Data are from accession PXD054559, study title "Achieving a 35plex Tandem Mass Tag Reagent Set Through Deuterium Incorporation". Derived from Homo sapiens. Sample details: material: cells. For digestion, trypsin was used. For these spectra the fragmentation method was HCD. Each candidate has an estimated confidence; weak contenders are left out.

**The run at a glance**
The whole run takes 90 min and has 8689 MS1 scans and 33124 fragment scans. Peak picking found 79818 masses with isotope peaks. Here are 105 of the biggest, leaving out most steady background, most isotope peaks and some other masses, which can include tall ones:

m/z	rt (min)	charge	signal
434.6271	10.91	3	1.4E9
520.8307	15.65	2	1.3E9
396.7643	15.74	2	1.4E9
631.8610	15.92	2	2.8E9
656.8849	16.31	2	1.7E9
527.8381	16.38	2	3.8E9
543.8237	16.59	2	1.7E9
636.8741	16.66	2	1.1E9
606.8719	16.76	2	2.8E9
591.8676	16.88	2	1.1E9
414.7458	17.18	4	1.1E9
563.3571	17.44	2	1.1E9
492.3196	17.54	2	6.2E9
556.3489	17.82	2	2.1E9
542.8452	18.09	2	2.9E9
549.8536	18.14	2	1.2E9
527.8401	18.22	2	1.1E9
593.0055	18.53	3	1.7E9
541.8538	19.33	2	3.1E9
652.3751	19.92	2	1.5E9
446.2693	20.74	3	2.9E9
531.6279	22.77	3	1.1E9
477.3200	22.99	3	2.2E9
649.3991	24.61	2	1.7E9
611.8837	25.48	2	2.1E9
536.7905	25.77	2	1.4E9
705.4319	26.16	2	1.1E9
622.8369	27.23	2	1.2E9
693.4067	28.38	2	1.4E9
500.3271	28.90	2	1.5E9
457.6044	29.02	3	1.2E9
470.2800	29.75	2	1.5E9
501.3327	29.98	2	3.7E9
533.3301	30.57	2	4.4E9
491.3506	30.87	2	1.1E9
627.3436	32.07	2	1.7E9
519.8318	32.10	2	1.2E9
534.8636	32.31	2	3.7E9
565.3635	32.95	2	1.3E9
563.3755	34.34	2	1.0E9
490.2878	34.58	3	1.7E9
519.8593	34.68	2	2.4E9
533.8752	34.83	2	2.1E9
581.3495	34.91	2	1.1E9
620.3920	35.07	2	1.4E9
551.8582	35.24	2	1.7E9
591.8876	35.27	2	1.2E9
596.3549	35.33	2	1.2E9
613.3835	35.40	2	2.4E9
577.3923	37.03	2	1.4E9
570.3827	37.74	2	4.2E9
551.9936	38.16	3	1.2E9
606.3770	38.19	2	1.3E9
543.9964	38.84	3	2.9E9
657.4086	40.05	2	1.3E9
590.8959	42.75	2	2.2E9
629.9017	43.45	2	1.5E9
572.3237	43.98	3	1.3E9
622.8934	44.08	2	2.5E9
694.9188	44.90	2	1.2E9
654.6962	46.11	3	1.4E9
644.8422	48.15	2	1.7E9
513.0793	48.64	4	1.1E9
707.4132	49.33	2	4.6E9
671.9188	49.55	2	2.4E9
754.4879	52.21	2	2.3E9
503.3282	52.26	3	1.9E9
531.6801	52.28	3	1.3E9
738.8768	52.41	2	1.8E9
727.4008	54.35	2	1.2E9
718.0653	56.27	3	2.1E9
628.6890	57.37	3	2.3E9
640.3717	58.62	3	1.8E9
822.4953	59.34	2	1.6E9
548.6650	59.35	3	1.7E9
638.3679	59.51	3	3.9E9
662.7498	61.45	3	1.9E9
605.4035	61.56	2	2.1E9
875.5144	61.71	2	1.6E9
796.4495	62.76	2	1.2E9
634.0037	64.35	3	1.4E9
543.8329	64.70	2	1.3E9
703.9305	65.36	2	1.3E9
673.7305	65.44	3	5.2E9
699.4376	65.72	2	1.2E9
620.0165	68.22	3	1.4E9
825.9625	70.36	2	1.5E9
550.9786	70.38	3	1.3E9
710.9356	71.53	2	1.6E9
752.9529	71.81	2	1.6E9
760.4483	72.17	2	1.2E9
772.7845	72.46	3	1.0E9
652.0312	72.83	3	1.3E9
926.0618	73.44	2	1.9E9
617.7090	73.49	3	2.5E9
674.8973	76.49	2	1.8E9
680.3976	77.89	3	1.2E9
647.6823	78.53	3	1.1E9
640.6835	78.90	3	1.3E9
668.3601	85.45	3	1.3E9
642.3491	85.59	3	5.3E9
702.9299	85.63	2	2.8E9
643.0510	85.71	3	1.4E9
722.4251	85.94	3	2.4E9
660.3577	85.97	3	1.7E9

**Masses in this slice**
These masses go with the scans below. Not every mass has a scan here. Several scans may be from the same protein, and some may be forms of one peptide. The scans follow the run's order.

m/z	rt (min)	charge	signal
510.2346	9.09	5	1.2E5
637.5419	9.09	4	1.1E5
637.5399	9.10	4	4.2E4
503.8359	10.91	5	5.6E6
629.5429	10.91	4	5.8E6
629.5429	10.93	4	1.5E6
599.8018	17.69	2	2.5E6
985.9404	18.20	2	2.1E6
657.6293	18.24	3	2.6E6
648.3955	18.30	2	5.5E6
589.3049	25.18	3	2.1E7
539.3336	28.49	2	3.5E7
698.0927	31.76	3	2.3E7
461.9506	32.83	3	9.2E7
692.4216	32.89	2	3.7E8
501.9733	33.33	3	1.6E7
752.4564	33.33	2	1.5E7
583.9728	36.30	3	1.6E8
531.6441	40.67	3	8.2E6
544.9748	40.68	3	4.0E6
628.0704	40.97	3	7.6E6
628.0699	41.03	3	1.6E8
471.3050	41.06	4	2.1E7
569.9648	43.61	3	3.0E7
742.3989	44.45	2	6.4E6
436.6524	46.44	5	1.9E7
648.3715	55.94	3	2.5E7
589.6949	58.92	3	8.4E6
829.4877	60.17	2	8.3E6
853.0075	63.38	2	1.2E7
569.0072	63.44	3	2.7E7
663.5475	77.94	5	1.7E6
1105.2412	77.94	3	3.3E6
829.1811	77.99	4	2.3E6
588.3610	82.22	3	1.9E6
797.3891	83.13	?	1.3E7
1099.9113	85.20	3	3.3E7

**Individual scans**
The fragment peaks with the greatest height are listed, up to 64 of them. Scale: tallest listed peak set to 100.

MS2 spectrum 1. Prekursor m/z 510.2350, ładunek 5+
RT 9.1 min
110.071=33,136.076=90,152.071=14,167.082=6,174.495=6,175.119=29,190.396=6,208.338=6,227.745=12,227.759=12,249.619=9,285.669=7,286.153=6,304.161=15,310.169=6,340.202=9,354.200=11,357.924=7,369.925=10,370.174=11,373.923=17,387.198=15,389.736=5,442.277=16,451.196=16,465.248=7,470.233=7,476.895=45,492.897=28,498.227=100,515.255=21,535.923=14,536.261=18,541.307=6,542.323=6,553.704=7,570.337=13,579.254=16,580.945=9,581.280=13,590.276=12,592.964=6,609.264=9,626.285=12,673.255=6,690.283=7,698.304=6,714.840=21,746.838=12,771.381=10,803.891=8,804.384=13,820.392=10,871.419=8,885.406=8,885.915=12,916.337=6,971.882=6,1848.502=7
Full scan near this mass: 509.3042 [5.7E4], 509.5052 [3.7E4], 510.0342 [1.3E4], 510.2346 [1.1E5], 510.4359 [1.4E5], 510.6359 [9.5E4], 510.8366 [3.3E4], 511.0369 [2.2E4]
Sequence: (tmtpro)-HQHM(ox)HDRDDLYAEQM(ox)ER
Certainty: near certain
Peak labels:
  175.119 y1
  304.161 y2
  451.196 y3
  579.254 y4
  442.277 b1
  570.337 b2
  285.669 b2^2
  354.200 b3^2
  746.838 b9^2
  498.227 b9^3
  535.923 b10^3
  590.276 b11^3
  286.153 y2-H2O
  387.198 y3-CH4SO
  515.255 y4-CH4SO
  690.283 y5-H2O
  110.071 imm(H)
  136.076 imm(Y)
  536.261 b10^3 13C

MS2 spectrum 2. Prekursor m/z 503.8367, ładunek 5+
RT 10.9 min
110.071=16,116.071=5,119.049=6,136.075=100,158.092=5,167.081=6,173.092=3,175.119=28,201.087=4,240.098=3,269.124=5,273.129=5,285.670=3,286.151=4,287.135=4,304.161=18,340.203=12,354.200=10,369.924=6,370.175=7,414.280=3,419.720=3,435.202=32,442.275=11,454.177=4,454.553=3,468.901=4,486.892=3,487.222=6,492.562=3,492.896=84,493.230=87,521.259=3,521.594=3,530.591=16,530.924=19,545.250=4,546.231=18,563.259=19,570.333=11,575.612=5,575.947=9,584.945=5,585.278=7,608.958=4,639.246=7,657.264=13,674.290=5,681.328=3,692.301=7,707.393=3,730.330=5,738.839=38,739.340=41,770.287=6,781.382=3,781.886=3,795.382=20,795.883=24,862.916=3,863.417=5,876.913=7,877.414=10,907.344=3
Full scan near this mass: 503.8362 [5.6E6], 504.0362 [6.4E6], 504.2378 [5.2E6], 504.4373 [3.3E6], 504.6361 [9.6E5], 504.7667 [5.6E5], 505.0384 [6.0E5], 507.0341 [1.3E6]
Compared with scan 1, this peptide measures about 31.99 Da lighter. Recurring here: scan 1's b1, b2, b2^2, b3^2, y1 and y2.
Sequence: (tmtpro)-HQHMHDRDDLYAEQMER
Certainty: near certain
Peak labels:
  175.119 y1
  304.161 y2
  435.202 y3
  563.259 y4
  692.301 y5
  442.275 b1
  570.333 b2
  285.670 b2^2
  707.393 b3
  354.200 b3^2
  419.720 b4^2
  681.328 b8^2
  454.553 b8^3
  738.839 b9^2
  492.896 b9^3
  795.382 b10^2
  530.591 b10^3
  876.913 b11^2
  584.945 b11^3
  158.092 y1-NH3
  286.151 y2-H2O
  287.135 y2-NH3
  545.250 y4-H2O
  546.231 y4-NH3
  273.129 y4-H2O^2
  674.290 y5-H2O
  730.330 b9-NH3^2
  414.280 a1
  173.092 int(AE-CO)
  201.087 int(AE)
  110.071 imm(H)
  136.075 imm(Y)
  493.230 b9^3 13C
  530.924 b10^3 13C
  585.278 b11^3 13C
  739.340 b9^2 13C
  795.883 b10^2 13C
  877.414 b11^2 13C

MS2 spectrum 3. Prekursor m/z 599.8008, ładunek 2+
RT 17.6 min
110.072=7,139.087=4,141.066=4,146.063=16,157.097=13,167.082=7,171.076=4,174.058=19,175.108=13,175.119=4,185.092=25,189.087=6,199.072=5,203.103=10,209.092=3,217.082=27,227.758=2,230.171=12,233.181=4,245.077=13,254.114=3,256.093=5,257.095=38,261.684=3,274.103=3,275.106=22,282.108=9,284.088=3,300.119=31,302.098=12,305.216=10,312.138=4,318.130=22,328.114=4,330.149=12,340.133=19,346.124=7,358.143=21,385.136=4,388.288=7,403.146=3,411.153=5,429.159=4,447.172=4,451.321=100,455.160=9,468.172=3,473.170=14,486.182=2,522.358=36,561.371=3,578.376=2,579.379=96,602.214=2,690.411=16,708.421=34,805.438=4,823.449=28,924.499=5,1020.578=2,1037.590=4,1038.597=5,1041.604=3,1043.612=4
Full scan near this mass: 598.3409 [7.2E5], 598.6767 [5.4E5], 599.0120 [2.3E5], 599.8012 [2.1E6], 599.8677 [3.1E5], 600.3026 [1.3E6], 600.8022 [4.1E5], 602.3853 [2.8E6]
Sequence: (ac)-MTTDEGAK(tmtpro)
Certainty: near certain
Peak labels:
  451.321 y1
  522.358 y2
  579.379 y3
  708.421 y4
  823.449 y5
  924.499 y6
  174.058 b1
  275.106 b2
  561.371 y3-H2O
  690.411 y4-H2O
  805.438 y5-H2O
  257.095 b2-H2O
  358.143 b3-H2O
  473.170 b4-H2O
  602.214 b5-H2O
  146.063 a1
  175.108 int(TT-CO)
  185.092 int(TT-H2O)
  189.087 int(TD-CO)
  199.072 int(TD-H2O)
  203.103 int(TT)
  217.082 int(TD)
  245.077 int(DE)
  284.088 int(DEG-H2O)
  300.119 int(TTD-H2O)
  302.098 int(DEG)
  318.130 int(TTD)
  328.114 int(TDE-H2O)
  346.124 int(TDE)
  403.146 int(TDEG)
  447.172 int(TTDE)
  305.216 intact tag

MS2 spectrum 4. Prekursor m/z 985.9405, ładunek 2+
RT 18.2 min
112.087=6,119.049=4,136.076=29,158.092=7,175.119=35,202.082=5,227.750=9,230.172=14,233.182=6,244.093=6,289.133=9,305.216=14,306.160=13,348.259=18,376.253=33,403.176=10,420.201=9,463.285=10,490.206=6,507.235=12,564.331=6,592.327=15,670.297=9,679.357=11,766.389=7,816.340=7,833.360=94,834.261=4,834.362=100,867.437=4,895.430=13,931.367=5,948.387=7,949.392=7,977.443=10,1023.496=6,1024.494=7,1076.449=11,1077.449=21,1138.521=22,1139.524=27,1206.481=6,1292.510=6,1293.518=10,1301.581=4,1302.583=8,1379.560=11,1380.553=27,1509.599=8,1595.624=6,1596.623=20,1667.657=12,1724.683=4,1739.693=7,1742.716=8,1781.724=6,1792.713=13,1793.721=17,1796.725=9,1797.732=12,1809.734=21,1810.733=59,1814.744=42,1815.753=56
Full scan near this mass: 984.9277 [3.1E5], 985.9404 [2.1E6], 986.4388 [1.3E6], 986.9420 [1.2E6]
Sequence: (tmtpro)-ASESSEQDYYSNMR
Certainty: near certain
Peak labels:
  175.119 y1
  306.160 y2
  420.201 y3
  507.235 y4
  670.297 y5
  833.360 y6
  948.387 y7
  1076.449 y8
  1292.510 y10
  1379.560 y11
  1595.624 y13
  376.253 b1
  463.285 b2
  592.327 b3
  679.357 b4
  766.389 b5
  895.430 b6
  1023.496 b7
  1138.521 b8
  1301.581 b9
  158.092 y1-NH3
  289.133 y2-NH3
  403.176 y3-NH3
  490.206 y4-NH3
  816.340 y6-NH3
  931.367 y7-NH3
  348.259 a1
  564.331 a3
  867.437 a6
  202.082 int(SN)
  244.093 int(QD)
  112.087 imm(R-NH3)
  136.076 imm(Y)
  305.216 intact tag
  834.362 y6 13C
  949.392 y7 13C
  1024.494 b7 13C
  1139.524 b8 13C
  1293.518 y10 13C

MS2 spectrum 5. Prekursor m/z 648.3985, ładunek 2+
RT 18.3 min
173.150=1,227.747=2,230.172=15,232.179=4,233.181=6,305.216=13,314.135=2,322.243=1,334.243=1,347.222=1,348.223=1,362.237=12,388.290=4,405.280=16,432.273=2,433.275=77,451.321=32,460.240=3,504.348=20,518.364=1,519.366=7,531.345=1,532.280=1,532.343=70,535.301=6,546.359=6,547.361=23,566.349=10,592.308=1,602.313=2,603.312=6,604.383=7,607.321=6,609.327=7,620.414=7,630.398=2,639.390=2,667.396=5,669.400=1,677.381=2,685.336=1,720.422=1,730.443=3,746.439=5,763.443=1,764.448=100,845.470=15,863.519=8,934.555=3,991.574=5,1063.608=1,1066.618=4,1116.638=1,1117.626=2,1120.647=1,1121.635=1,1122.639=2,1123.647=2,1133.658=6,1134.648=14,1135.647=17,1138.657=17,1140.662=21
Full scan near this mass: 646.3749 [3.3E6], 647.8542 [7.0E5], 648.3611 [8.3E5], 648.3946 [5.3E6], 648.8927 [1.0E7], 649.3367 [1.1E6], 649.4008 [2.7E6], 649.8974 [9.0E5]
Sequence: (tmtpro)-GAVPTDK(tmtpro)
Certainty: very likely
Peak labels:
  451.321 y1
  566.349 y2
  667.396 y3
  764.448 y4
  863.519 y5
  934.555 y6
  362.237 b1
  433.275 b2
  532.343 b3
  730.443 b5
  845.470 b6
  746.439 y4-H2O
  334.243 a1
  405.280 a2
  504.348 a3
  639.390 precursor-H2O^2
  314.135 int(PTD)
  305.216 intact tag

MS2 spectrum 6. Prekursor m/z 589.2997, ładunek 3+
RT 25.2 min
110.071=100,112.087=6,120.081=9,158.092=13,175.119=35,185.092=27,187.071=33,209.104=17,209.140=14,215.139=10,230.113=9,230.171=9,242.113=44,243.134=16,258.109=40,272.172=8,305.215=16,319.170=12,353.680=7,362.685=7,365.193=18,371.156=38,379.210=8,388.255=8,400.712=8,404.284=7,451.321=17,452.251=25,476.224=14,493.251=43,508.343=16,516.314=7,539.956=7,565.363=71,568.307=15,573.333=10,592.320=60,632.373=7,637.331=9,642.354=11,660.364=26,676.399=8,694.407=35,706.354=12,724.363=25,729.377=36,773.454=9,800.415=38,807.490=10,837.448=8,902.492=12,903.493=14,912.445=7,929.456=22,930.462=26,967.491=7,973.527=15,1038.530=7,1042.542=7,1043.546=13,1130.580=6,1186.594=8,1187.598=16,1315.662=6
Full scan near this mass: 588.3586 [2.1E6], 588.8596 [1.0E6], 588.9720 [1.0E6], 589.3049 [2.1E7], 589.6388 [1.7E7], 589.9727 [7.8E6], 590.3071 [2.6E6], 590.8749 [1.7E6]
Sequence: (tmtpro)-M(ox)QGSLEAHVNGFR
Certainty: very likely
Peak labels:
  175.119 y1
  379.210 y3
  493.251 y4
  592.320 y5
  729.377 y6
  365.193 y6^2
  800.415 y7
  400.712 y7^2
  929.456 y8
  1042.542 y9
  1186.594 y11
  452.251 b1
  637.331 b3
  724.363 b4
  837.448 b5
  158.092 y1-NH3
  476.224 y4-NH3
  516.314 b2-CH4SO
  573.333 b3-CH4SO
  660.364 b4-CH4SO
  706.354 b4-H2O
  902.492 b6-CH4SO
  973.527 b7-CH4SO
  209.104 int(AH)
  215.139 int(LE-CO)
  243.134 int(LE)
  110.071 imm(H)
  112.087 imm(R-NH3)
  120.081 imm(F)
  305.215 intact tag

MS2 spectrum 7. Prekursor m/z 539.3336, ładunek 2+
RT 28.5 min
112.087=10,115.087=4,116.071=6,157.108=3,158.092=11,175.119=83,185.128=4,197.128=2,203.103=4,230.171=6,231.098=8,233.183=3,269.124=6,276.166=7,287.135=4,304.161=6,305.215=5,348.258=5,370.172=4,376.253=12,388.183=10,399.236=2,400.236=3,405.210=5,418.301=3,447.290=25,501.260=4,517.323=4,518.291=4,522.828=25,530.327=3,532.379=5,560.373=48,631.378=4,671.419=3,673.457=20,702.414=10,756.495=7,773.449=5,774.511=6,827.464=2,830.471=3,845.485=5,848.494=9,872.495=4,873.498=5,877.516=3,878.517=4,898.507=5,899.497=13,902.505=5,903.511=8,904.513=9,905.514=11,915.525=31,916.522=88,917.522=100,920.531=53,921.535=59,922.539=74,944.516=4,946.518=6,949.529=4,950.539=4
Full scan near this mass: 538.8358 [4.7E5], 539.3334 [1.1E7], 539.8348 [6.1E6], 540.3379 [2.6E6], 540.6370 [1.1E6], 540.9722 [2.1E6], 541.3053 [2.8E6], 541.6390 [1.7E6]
Sequence: (tmtpro)-AALLTER
Certainty: near certain
Peak labels:
  175.119 y1
  304.161 y2
  405.210 y3
  518.291 y4
  631.378 y5
  702.414 y6
  376.253 b1
  447.290 b2
  560.373 b3
  673.457 b4
  774.511 b5
  157.108 y1-H2O
  158.092 y1-NH3
  287.135 y2-NH3
  388.183 y3-NH3
  756.495 b5-H2O
  348.258 a1
  532.379 a3
  530.327 precursor-H2O^2
  112.087 imm(R-NH3)
  305.215 intact tag

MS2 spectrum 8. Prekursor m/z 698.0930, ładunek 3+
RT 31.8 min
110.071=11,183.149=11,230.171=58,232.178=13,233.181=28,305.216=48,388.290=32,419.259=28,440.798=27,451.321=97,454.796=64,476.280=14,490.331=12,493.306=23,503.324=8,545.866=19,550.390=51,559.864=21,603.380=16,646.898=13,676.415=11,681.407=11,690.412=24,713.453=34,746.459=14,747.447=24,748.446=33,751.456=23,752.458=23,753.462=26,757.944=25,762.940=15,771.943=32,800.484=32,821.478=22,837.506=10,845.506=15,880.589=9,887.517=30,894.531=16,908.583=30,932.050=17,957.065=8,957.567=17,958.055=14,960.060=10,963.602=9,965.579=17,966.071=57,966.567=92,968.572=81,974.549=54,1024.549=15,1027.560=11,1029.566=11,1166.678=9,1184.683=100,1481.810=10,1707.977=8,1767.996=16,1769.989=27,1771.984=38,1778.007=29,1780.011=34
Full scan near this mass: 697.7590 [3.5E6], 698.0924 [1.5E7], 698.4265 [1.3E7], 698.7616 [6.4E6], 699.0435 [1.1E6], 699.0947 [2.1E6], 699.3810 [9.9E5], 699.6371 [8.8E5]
Sequence: (tmtpro)-NGK(tmtpro)PISSSYVK(tmtpro)
Certainty: near certain
Peak labels:
  451.321 y1
  550.390 y2
  713.453 y3
  800.484 y4
  887.517 y5
  974.549 y6
  1184.683 y8
  837.506 y10^2
  419.259 b1
  476.280 b2
  908.583 b3
  454.796 b3^2
  503.324 b4^2
  559.864 b5^2
  603.380 b6^2
  646.898 b7^2
  690.412 b8^2
  771.943 b9^2
  821.478 b10^2
  1166.678 y8-H2O
  681.407 b8-H2O^2
  762.940 b9-H2O^2
  880.589 a3
  490.331 int(GK(tmtpro))
  305.216 intact tag

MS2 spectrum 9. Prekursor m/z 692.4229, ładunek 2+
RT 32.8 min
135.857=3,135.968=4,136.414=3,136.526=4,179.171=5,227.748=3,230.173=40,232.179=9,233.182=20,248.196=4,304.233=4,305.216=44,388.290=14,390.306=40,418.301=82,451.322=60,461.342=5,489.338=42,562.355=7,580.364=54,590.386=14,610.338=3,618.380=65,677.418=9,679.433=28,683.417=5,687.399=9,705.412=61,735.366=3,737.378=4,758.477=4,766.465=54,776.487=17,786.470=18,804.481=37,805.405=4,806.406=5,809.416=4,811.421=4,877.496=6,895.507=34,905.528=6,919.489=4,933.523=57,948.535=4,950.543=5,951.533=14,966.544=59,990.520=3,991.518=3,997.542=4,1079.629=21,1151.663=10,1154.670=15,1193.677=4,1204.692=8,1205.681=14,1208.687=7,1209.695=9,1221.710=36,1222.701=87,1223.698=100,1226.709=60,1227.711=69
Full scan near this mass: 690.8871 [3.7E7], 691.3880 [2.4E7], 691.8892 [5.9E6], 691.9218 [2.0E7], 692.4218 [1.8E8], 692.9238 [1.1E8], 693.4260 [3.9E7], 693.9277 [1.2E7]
Sequence: (tmtpro)-LAESVEK(tmtpro)
Certainty: near certain
Peak labels:
  451.322 y1
  580.364 y2
  679.433 y3
  766.465 y4
  895.507 y5
  966.544 y6
  418.301 b1
  489.338 b2
  618.380 b3
  705.412 b4
  804.481 b5
  933.523 b6
  562.355 y2-H2O
  877.496 y5-H2O
  948.535 y6-H2O
  687.399 b4-H2O
  786.470 b5-H2O
  390.306 a1
  461.342 a2
  590.386 a3
  677.418 a4
  776.487 a5
  905.528 a6
  683.417 precursor-H2O^2
  305.216 intact tag

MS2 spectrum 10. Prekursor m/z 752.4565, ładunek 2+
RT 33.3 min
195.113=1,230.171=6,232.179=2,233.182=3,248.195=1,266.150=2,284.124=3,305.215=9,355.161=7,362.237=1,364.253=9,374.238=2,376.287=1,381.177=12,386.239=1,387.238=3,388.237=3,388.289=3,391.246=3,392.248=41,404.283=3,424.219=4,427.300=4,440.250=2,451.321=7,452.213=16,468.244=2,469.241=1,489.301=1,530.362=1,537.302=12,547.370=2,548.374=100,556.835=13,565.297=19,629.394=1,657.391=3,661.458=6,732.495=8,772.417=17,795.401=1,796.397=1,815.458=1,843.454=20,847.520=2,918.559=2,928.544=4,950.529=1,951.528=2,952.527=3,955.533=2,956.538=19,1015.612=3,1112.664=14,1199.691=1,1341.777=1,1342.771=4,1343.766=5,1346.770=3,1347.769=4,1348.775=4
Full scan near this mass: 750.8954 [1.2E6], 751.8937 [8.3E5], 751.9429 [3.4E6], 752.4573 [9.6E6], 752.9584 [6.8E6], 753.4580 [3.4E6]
Sequence: (tmtpro)-SPPADAIPK(tmtpro)
Certainty: near certain
Peak labels:
  451.321 y1
  548.374 y2
  661.458 y3
  732.495 y4
  847.520 y5
  918.559 y6
  1015.612 y7
  1112.664 y8
  556.835 y8^2
  392.248 b1
  489.301 b2
  657.391 b4
  772.417 b5
  843.454 b6
  956.538 b7
  530.362 y2-H2O
  364.253 a1
  629.394 a4
  815.458 a6
  928.544 a7
  195.113 int(PP)
  266.150 int(PPA)
  284.124 int(PAD)
  355.161 int(PADA)
  381.177 int(PPAD)
  452.213 int(PPADA)
  468.244 int(PADAI)
  565.297 int(PPADAI)
  305.215 intact tag

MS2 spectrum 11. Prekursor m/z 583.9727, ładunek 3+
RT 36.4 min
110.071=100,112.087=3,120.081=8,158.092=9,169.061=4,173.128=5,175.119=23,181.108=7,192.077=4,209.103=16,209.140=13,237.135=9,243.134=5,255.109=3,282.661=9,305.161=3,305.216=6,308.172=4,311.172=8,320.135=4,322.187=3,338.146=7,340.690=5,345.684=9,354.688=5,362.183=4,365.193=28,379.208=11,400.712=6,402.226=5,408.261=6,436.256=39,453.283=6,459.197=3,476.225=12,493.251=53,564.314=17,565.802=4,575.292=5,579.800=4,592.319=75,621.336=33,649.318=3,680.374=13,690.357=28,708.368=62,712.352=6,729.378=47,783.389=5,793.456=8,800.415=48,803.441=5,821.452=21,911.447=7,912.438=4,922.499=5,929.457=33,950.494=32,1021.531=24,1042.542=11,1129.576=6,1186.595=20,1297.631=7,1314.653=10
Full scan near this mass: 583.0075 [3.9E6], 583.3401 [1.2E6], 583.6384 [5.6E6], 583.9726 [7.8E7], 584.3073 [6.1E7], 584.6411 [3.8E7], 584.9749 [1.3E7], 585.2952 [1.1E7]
Against scan 6, this peptide measures about 15.98 Da lighter. Recurring here: scan 6's y5, y6, y6^2, y7, y7^2, y8, y9 and y11. Shifted by that mass: scan 6's b3 to 621.336, b4 to 708.368, b5 to 821.452.
Sequence: (tmtpro)-MQGSLEAHVNGFR
Certainty: near certain
Peak labels:
  175.119 y1
  322.187 y2
  379.208 y3
  493.251 y4
  592.319 y5
  729.378 y6
  365.193 y6^2
  800.415 y7
  400.712 y7^2
  929.457 y8
  1042.542 y9
  1129.576 y10
  1186.595 y11
  1314.653 y12
  436.256 b1
  564.314 b2
  621.336 b3
  708.368 b4
  821.452 b5
  950.494 b6
  1021.531 b7
  579.800 b8^2
  158.092 y1-NH3
  305.161 y2-NH3
  362.183 y3-NH3
  476.225 y4-NH3
  575.292 y5-NH3
  712.352 y6-NH3
  783.389 y7-NH3
  911.447 y8-H2O
  912.438 y8-NH3
  1297.631 y12-NH3
  649.318 y12-NH3^2
  690.357 b4-H2O
  803.441 b5-H2O
  408.261 a1
  680.374 a4
  793.456 a5
  922.499 a6
  181.108 int(AH-CO)
  209.103 int(AH)
  209.140 int(HV-CO)
  237.135 int(HV)
  243.134 int(LE)
  308.172 int(AHV)
  320.135 int(EAH-H2O)
  338.146 int(EAH)
  110.071 imm(H)
  112.087 imm(R-NH3)
  120.081 imm(F)
  305.216 intact tag

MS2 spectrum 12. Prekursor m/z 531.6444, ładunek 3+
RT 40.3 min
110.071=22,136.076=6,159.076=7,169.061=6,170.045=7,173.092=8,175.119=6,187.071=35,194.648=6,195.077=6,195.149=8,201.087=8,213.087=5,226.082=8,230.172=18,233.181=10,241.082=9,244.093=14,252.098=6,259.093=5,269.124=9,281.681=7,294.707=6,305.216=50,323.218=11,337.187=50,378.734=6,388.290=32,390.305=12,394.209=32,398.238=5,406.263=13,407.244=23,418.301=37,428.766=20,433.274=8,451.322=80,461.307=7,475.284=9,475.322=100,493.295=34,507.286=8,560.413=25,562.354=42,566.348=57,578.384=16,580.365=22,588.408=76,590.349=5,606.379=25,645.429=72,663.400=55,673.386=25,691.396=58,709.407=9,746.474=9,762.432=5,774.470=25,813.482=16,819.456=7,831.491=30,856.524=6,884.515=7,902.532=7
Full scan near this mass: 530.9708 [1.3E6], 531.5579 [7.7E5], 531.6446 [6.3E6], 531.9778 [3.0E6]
Sequence: (tmtpro)-LGLGEGAE(-h2o)EK(tmtpro)
Certainty: likely
Close rivals: (tmtpro)-LGLGEGAEE(-h2o)K(tmtpro), long shot
Peak labels for the first candidate:
  451.322 y1
  580.365 y2
  691.396 y3
  762.432 y4
  819.456 y5
  418.301 b1
  475.322 b2
  588.408 b3
  645.429 b4
  774.470 b5
  831.491 b6
  902.532 b7
  562.354 y2-H2O
  281.681 y2-H2O^2
  673.386 y3-H2O
  813.482 b6-H2O
  884.515 b7-H2O
  390.305 a1
  560.413 a3
  746.474 a5
  159.076 int(GE-CO)
  169.061 int(GE-H2O)
  187.071 int(GE)
  213.087 int(E(-h2o)E-CO)
  226.082 int(GEG-H2O)
  241.082 int(E(-h2o)E)
  244.093 int(GEG)
  305.216 intact tag

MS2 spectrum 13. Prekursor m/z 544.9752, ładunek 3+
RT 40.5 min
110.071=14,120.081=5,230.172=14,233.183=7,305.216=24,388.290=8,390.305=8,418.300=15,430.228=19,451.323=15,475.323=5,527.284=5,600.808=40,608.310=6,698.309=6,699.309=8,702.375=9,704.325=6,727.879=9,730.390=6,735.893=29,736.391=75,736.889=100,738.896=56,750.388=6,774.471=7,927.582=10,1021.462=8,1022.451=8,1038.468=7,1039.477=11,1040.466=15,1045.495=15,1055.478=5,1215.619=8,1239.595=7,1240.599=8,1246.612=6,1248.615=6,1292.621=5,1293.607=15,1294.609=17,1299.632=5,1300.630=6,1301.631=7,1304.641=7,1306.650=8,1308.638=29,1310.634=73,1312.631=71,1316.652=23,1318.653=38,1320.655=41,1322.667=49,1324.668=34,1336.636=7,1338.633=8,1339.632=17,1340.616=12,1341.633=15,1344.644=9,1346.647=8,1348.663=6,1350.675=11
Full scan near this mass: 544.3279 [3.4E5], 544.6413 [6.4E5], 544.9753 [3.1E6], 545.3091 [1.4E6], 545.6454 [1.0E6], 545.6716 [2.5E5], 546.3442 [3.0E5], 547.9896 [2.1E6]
Sequence: (tmtpro)-LGLGEGAEEK(tmtpro) + a sodium ion in place of a proton (+21.982 Da) (site open)
Certainty: long shot
Peak labels:
  451.323 y1
  430.228 y5^2
  1215.619 y9
  608.310 y9^2
  418.300 b1
  475.323 b2
  774.471 b5
  390.305 a1
  305.216 intact tag

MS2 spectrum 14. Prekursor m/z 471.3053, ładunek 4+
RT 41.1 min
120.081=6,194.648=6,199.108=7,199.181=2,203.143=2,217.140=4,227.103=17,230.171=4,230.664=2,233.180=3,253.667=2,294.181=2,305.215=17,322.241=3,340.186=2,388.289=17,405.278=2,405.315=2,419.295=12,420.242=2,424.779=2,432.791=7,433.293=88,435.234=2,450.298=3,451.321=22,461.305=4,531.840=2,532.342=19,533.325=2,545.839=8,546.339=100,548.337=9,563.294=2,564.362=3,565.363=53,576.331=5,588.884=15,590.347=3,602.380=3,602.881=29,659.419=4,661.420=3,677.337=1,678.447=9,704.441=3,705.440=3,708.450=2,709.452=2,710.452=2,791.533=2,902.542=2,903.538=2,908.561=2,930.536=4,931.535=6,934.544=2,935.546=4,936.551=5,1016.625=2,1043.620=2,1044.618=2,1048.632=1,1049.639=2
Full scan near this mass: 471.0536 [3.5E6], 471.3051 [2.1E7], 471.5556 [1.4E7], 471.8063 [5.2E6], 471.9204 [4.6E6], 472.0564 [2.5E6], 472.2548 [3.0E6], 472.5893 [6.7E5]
Sequence: (tmtpro)-QK(tmtpro)PELLNK(tmtpro)
Certainty: near certain
Peak labels:
  451.321 y1
  565.363 y2
  678.447 y3
  791.533 y4
  433.293 b2^2
  546.339 b4^2
  602.881 b5^2
  659.419 b6^2
  548.337 y2-NH3
  661.420 y3-NH3
  424.779 b2-NH3^2
  405.278 a1
  199.108 int(PE-CO)
  227.103 int(PE)
  340.186 int(PEL)
  305.215 intact tag

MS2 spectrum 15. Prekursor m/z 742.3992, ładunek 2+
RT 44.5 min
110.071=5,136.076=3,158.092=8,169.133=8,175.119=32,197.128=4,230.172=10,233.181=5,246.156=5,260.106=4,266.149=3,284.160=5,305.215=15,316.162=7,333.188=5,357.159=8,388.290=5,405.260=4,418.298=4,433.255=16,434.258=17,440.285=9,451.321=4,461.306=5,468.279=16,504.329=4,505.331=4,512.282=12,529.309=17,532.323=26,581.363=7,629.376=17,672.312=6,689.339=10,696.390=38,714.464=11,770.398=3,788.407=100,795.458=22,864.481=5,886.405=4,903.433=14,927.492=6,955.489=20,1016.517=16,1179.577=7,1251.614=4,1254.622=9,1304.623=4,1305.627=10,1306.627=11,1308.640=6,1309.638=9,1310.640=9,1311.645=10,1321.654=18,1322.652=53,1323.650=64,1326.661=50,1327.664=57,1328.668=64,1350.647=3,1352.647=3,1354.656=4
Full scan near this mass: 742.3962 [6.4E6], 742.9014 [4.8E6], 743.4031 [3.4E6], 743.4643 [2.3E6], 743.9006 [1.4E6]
Sequence: (tmtpro)-YLDVC(cam)PVSAR
Certainty: near certain
Peak labels:
  175.119 y1
  246.156 y2
  333.188 y3
  529.309 y5
  689.339 y6
  788.407 y7
  903.433 y8
  1016.517 y9
  468.279 b1
  581.363 b2
  696.390 b3
  795.458 b4
  955.489 b5
  158.092 y1-NH3
  316.162 y3-NH3
  512.282 y5-NH3
  672.312 y6-NH3
  770.398 y7-H2O
  886.405 y8-NH3
  440.285 a1
  927.492 a5
  266.149 int(PVS-H2O)
  284.160 int(PVS)
  357.159 int(VC(cam)P)
  136.076 imm(Y)
  305.215 intact tag

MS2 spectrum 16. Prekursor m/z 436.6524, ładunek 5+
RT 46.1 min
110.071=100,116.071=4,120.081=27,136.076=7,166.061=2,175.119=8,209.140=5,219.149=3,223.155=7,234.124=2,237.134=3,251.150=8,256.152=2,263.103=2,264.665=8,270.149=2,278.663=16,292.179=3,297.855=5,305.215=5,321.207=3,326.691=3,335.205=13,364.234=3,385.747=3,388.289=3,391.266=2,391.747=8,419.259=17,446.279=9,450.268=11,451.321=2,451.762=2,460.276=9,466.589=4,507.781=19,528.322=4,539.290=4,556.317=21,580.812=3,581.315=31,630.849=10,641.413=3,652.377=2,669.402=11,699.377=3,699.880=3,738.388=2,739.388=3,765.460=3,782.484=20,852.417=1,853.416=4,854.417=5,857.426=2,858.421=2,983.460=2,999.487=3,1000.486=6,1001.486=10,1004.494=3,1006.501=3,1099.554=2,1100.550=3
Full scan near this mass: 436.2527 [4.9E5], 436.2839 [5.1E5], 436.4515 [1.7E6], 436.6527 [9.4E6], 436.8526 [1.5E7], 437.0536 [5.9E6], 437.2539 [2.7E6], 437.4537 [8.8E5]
Sequence: (tmtpro)-NHLLHVFDEYK(tmtpro)R
Certainty: near certain
Peak labels:
  175.119 y1
  385.747 y3^2
  450.268 y4^2
  507.781 y5^2
  581.315 y6^2
  630.849 y7^2
  699.377 y8^2
  466.589 y8^3
  419.259 b1
  556.317 b2
  278.663 b2^2
  669.402 b3
  335.205 b3^2
  782.484 b4
  391.747 b4^2
  460.276 b5^2
  539.290 b2-NH3
  270.149 b2-NH3^2
  652.377 b3-NH3
  326.691 b3-NH3^2
  765.460 b4-NH3
  451.762 b5-NH3^2
  391.266 a1
  528.322 a2
  641.413 a3
  209.140 int(HV-CO)
  223.155 int(HL-CO)
  237.134 int(HV)
  251.150 int(HL)
  263.103 int(FD)
  364.234 int(HLL)
  110.071 imm(H)
  120.081 imm(F)
  136.076 imm(Y)
  305.215 intact tag
  699.880 y8^2 13C

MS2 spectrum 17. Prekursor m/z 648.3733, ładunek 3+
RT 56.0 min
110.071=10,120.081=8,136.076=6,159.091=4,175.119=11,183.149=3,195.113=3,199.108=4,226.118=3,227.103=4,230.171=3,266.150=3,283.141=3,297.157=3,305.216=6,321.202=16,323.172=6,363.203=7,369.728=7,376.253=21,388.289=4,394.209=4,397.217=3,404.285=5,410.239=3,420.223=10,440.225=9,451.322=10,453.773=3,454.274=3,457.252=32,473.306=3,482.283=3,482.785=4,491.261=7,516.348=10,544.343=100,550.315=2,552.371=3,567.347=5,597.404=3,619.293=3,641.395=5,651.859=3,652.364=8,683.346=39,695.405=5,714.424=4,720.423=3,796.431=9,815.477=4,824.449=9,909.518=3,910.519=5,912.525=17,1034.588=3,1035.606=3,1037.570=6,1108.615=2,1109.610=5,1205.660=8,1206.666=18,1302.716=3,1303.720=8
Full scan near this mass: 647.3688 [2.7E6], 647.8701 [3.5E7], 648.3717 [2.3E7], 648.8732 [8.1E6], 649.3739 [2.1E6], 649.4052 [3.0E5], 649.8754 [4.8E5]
Sequence: (tmtpro)-APAPPPAGALLPEPGQR
Certainty: near certain
Peak labels:
  175.119 y1
  457.252 y4
  683.346 y6
  796.431 y7
  909.518 y8
  1037.570 y10
  1108.615 y11
  1205.660 y12
  1302.716 y13
  651.859 y13^2
  376.253 b1
  473.306 b2
  544.343 b3
  641.395 b4
  1034.588 b9
  440.225 y4-NH3
  720.423 b5-H2O
  516.348 a3
  195.113 int(PP)
  199.108 int(PE-CO)
  226.118 int(PAG)
  227.103 int(PE)
  266.150 int(PAP)
  283.141 int(PGQ)
  297.157 int(PAGA)
  323.172 int(PPAG)
  363.203 int(PAPP)
  394.209 int(PPAGA)
  410.239 int(PAGAL)
  420.223 int(PPPAG)
  491.261 int(PPPAGA)
  305.216 intact tag

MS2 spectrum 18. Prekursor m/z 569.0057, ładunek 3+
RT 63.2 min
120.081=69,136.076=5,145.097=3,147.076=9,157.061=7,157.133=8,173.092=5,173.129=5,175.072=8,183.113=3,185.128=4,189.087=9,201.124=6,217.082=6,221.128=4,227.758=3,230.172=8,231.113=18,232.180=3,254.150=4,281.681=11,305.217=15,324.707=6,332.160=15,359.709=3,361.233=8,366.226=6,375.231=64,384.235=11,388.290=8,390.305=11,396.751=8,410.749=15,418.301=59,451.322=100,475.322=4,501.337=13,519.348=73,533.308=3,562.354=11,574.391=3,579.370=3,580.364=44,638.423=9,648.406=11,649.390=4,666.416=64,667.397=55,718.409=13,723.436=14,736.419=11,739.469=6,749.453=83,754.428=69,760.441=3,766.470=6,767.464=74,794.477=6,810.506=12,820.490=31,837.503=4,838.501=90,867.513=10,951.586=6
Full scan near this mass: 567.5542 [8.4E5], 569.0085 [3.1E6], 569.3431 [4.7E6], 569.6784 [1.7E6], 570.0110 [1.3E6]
Sequence: (tmtpro)-ITFTALSSEK(tmtpro)
Certainty: near certain
Peak labels:
  451.322 y1
  580.364 y2
  667.397 y3
  754.428 y4
  867.513 y5
  418.301 b1
  519.348 b2
  666.416 b3
  767.464 b4
  838.501 b5
  951.586 b6
  562.354 y2-H2O
  281.681 y2-H2O^2
  649.390 y3-H2O
  736.419 y4-H2O
  501.337 b2-H2O
  648.406 b3-H2O
  749.453 b4-H2O
  820.490 b5-H2O
  390.305 a1
  638.423 a3
  739.469 a4
  810.506 a5
  145.097 int(TA-CO)
  147.076 int(SS-CO)
  157.061 int(SS-H2O)
  157.133 int(AL-CO)
  173.092 int(TA)
  173.129 int(LS-CO)
  175.072 int(SS)
  183.113 int(LS-H2O)
  185.128 int(AL)
  189.087 int(SE-CO)
  201.124 int(LS)
  217.082 int(SE)
  120.081 imm(F)
  305.217 intact tag

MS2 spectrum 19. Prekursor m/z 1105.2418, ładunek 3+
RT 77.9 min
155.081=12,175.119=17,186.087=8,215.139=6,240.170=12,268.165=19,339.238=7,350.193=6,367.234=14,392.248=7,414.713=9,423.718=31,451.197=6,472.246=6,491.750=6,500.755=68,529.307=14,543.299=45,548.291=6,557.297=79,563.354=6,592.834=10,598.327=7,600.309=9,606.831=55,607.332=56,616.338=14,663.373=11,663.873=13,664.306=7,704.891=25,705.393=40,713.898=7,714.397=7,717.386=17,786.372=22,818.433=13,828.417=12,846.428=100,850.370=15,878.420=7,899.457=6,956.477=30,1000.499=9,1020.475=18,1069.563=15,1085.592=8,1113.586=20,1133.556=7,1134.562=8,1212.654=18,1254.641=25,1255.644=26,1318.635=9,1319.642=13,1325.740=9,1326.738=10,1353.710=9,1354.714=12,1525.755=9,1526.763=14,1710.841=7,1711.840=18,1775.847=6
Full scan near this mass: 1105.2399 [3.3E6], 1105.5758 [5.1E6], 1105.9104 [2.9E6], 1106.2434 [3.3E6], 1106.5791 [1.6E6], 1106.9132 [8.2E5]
Sequence: (tmtpro)-SHSTEPGLVLTLGQGDVGQLGLGENVM(ox)ER
Certainty: near certain
Peak labels:
  175.119 y1
  451.197 y3
  664.306 y5
  850.370 y7
  1020.475 y9
  1133.556 y10
  1318.635 y12
  392.248 b1
  529.307 b2
  616.338 b3
  717.386 b4
  846.428 b5
  423.718 b5^2
  472.246 b6^2
  1000.499 b7
  500.755 b7^2
  1113.586 b8
  557.297 b8^2
  1212.654 b9
  606.831 b9^2
  1325.740 b10
  663.373 b10^2
  713.898 b11^2
  600.309 y5-CH4SO
  899.457 y8-CH4SO
  956.477 y9-CH4SO
  1069.563 y10-CH4SO
  1254.641 y12-CH4SO
  1353.710 y13-CH4SO
  1525.755 y15-CH4SO
  786.372 y15-H2O^2
  1710.841 y17-CH4SO
  598.327 b3-H2O
  350.193 b4-H2O^2
  828.417 b5-H2O
  414.713 b5-H2O^2
  491.750 b7-H2O^2
  548.291 b8-H2O^2
  704.891 b11-H2O^2
  818.433 a5
  1085.592 a8
  155.081 int(PG)
  186.087 int(GQ)
  215.139 int(LT)
  268.165 int(PGL)
  367.234 int(PGLV)
  607.332 b9^2 13C
  663.873 b10^2 13C
  705.393 b11-H2O^2 13C
  714.397 b11^2 13C
  1134.562 y10 13C
  1255.644 y12-CH4SO 13C
  1319.642 y12 13C
  1326.738 b10 13C
  1354.714 y13-CH4SO 13C
  1526.763 y15-CH4SO 13C

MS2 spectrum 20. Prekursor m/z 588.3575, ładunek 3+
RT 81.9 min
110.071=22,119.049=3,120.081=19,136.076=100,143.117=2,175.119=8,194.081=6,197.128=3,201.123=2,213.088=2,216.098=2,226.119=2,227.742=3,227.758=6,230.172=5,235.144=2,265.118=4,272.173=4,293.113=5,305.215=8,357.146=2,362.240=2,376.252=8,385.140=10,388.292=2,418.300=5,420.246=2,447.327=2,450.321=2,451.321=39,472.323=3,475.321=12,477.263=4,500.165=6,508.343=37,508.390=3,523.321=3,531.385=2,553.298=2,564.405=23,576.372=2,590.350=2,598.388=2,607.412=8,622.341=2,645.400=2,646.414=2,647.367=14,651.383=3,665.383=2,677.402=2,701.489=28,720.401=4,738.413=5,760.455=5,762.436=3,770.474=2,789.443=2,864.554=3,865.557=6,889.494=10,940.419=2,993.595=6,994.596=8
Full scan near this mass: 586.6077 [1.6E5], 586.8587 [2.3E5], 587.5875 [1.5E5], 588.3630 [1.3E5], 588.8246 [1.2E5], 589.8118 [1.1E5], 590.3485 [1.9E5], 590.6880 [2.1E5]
Sequence: (tmtpro)-AVLLYEYVGK(tmtpro)
Certainty: near certain
Peak labels:
  451.321 y1
  508.343 y2
  607.412 y3
  770.474 y4
  376.252 b1
  475.321 b2
  701.489 b4
  864.554 b5
  993.595 b6
  447.327 a2
  265.118 int(YE-CO)
  293.113 int(YE)
  136.076 imm(Y)
  305.215 intact tag

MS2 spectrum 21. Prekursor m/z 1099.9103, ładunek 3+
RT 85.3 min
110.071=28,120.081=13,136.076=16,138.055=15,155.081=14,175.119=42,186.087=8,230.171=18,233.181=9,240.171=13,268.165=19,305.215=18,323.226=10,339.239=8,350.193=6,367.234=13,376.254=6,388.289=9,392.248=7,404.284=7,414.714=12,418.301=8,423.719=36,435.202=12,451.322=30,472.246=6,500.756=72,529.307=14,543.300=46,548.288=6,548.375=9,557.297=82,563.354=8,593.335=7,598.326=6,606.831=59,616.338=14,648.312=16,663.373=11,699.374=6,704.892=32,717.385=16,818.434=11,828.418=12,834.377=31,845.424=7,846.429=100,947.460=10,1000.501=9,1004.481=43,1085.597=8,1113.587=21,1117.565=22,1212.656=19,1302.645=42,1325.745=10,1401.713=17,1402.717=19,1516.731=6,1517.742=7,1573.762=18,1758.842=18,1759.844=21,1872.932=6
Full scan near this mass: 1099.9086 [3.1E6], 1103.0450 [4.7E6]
Against scan 19, the neutral mass is about 15.99 Da lighter. Shared peaks include scan 19's b7^2, b8, b8^2, b9, b9^2, b10, b10^2 and y1. Shifted by that mass: that scan's y3 to 435.202, y5 to 648.312, y7 to 834.377, y9 to 1004.481, y10 to 1117.565.
Sequence: (tmtpro)-SHSTEPGLVLTLGQGDVGQLGLGENVMER
Certainty: near certain
Peak labels:
  175.119 y1
  435.202 y3
  648.312 y5
  834.377 y7
  947.460 y8
  1004.481 y9
  1117.565 y10
  1302.645 y12
  1401.713 y13
  1516.731 y14
  1573.762 y15
  1758.842 y17
  392.248 b1
  529.307 b2
  616.338 b3
  717.385 b4
  846.429 b5
  423.719 b5^2
  472.246 b6^2
  1000.501 b7
  500.756 b7^2
  1113.587 b8
  557.297 b8^2
  1212.656 b9
  606.831 b9^2
  1325.745 b10
  663.373 b10^2
  598.326 b3-H2O
  699.374 b4-H2O
  350.193 b4-H2O^2
  828.418 b5-H2O
  414.714 b5-H2O^2
  548.288 b8-H2O^2
  704.892 b11-H2O^2
  818.434 a5
  1085.597 a8
  155.081 int(PG)
  186.087 int(GQ)
  268.165 int(PGL)
  367.234 int(PGLV)
  110.071 imm(H)
  305.215 intact tag
  1402.717 y13 13C
  1517.742 y14 13C
  1759.844 y17 13C

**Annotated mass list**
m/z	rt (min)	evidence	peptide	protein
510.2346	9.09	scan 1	(tmtpro)-HQHM(ox)HDRDDLYAEQM(ox)ER	SUPT16H
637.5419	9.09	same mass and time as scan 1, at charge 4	(tmtpro)-HQHM(ox)HDRDDLYAEQM(ox)ER	SUPT16H
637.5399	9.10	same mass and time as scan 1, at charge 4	(tmtpro)-HQHM(ox)HDRDDLYAEQM(ox)ER	SUPT16H
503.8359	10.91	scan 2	(tmtpro)-HQHMHDRDDLYAEQMER	SUPT16H
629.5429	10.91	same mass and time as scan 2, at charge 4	(tmtpro)-HQHMHDRDDLYAEQMER	SUPT16H
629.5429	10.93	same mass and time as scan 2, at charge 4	(tmtpro)-HQHMHDRDDLYAEQMER	SUPT16H
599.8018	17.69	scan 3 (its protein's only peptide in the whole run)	(ac)-MTTDEGAK(tmtpro)	FKBP5 (rests on one peptide)
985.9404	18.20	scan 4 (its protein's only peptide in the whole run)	(tmtpro)-ASESSEQDYYSNMR	RBM45 (rests on one peptide)
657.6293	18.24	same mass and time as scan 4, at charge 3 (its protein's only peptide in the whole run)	(tmtpro)-ASESSEQDYYSNMR	RBM45 (rests on one peptide)
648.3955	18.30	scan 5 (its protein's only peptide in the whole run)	(tmtpro)-GAVPTDK(tmtpro)	TRMT10A (rests on one peptide)
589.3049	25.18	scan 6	(tmtpro)-M(ox)QGSLEAHVNGFR	SUPT16H
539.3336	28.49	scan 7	(tmtpro)-AALLTER	SUPT16H (or a close relative)
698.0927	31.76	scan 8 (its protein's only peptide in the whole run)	(tmtpro)-NGK(tmtpro)PISSSYVK(tmtpro)	PFKL (rests on one peptide)
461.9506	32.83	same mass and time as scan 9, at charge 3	(tmtpro)-LAESVEK(tmtpro)	SUPT16H
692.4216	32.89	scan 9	(tmtpro)-LAESVEK(tmtpro)	SUPT16H
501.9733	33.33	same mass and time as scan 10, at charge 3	(tmtpro)-SPPADAIPK(tmtpro)	RCC1
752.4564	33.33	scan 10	(tmtpro)-SPPADAIPK(tmtpro)	RCC1
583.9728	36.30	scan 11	(tmtpro)-MQGSLEAHVNGFR	SUPT16H
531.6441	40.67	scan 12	(tmtpro)-LGLGEGAE(-h2o)EK(tmtpro) (site uncertain)	RCC1
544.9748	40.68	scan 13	(tmtpro)-LGLGEGAEEK(tmtpro) plus a sodium ion in place of a proton (+21.982 Da), site not determined (only a guess)	RCC1, if the peptide is right
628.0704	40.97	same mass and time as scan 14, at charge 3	(tmtpro)-QK(tmtpro)PELLNK(tmtpro)	SUPT16H
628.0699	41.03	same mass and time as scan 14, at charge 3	(tmtpro)-QK(tmtpro)PELLNK(tmtpro)	SUPT16H
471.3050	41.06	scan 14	(tmtpro)-QK(tmtpro)PELLNK(tmtpro)	SUPT16H
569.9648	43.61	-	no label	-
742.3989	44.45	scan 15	(tmtpro)-YLDVC(cam)PVSAR	SETD1A
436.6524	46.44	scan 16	(tmtpro)-NHLLHVFDEYK(tmtpro)R	ANXA4
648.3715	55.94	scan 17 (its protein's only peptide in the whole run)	(tmtpro)-APAPPPAGALLPEPGQR	HOXB4 (rests on one peptide)
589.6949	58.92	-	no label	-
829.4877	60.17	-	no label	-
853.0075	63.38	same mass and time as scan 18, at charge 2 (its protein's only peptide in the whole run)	(tmtpro)-ITFTALSSEK(tmtpro)	FOXK2 (rests on one peptide)
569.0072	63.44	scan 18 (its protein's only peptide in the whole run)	(tmtpro)-ITFTALSSEK(tmtpro)	FOXK2 (rests on one peptide)
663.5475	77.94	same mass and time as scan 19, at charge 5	(tmtpro)-SHSTEPGLVLTLGQGDVGQLGLGENVM(ox)ER	RCC1
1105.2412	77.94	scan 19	(tmtpro)-SHSTEPGLVLTLGQGDVGQLGLGENVM(ox)ER	RCC1
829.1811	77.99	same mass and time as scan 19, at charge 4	(tmtpro)-SHSTEPGLVLTLGQGDVGQLGLGENVM(ox)ER	RCC1
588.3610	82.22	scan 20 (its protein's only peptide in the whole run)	(tmtpro)-AVLLYEYVGK(tmtpro)	NATD1 (rests on one peptide)
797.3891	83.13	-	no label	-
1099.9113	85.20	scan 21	(tmtpro)-SHSTEPGLVLTLGQGDVGQLGLGENVMER	RCC1

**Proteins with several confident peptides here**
- Scans 1, 2, 6, 7, 9, 11 and 14: 5 peptides of FACT complex subunit SPT16 (SUPT16H, Q9Y5B9). These scans cover residues 217-223, 336-343, 457-463, 676-688 and 754-770 of its 1047 residues. 1 of the peptides could also come from a close relative.
- Scans 10, 12, 19 and 21: 3 peptides of Regulator of chromosome condensation (RCC1, P18754). These scans cover residues 11-19, 29-57 and 326-335 of its 421 residues. Scan 13 may belong here too.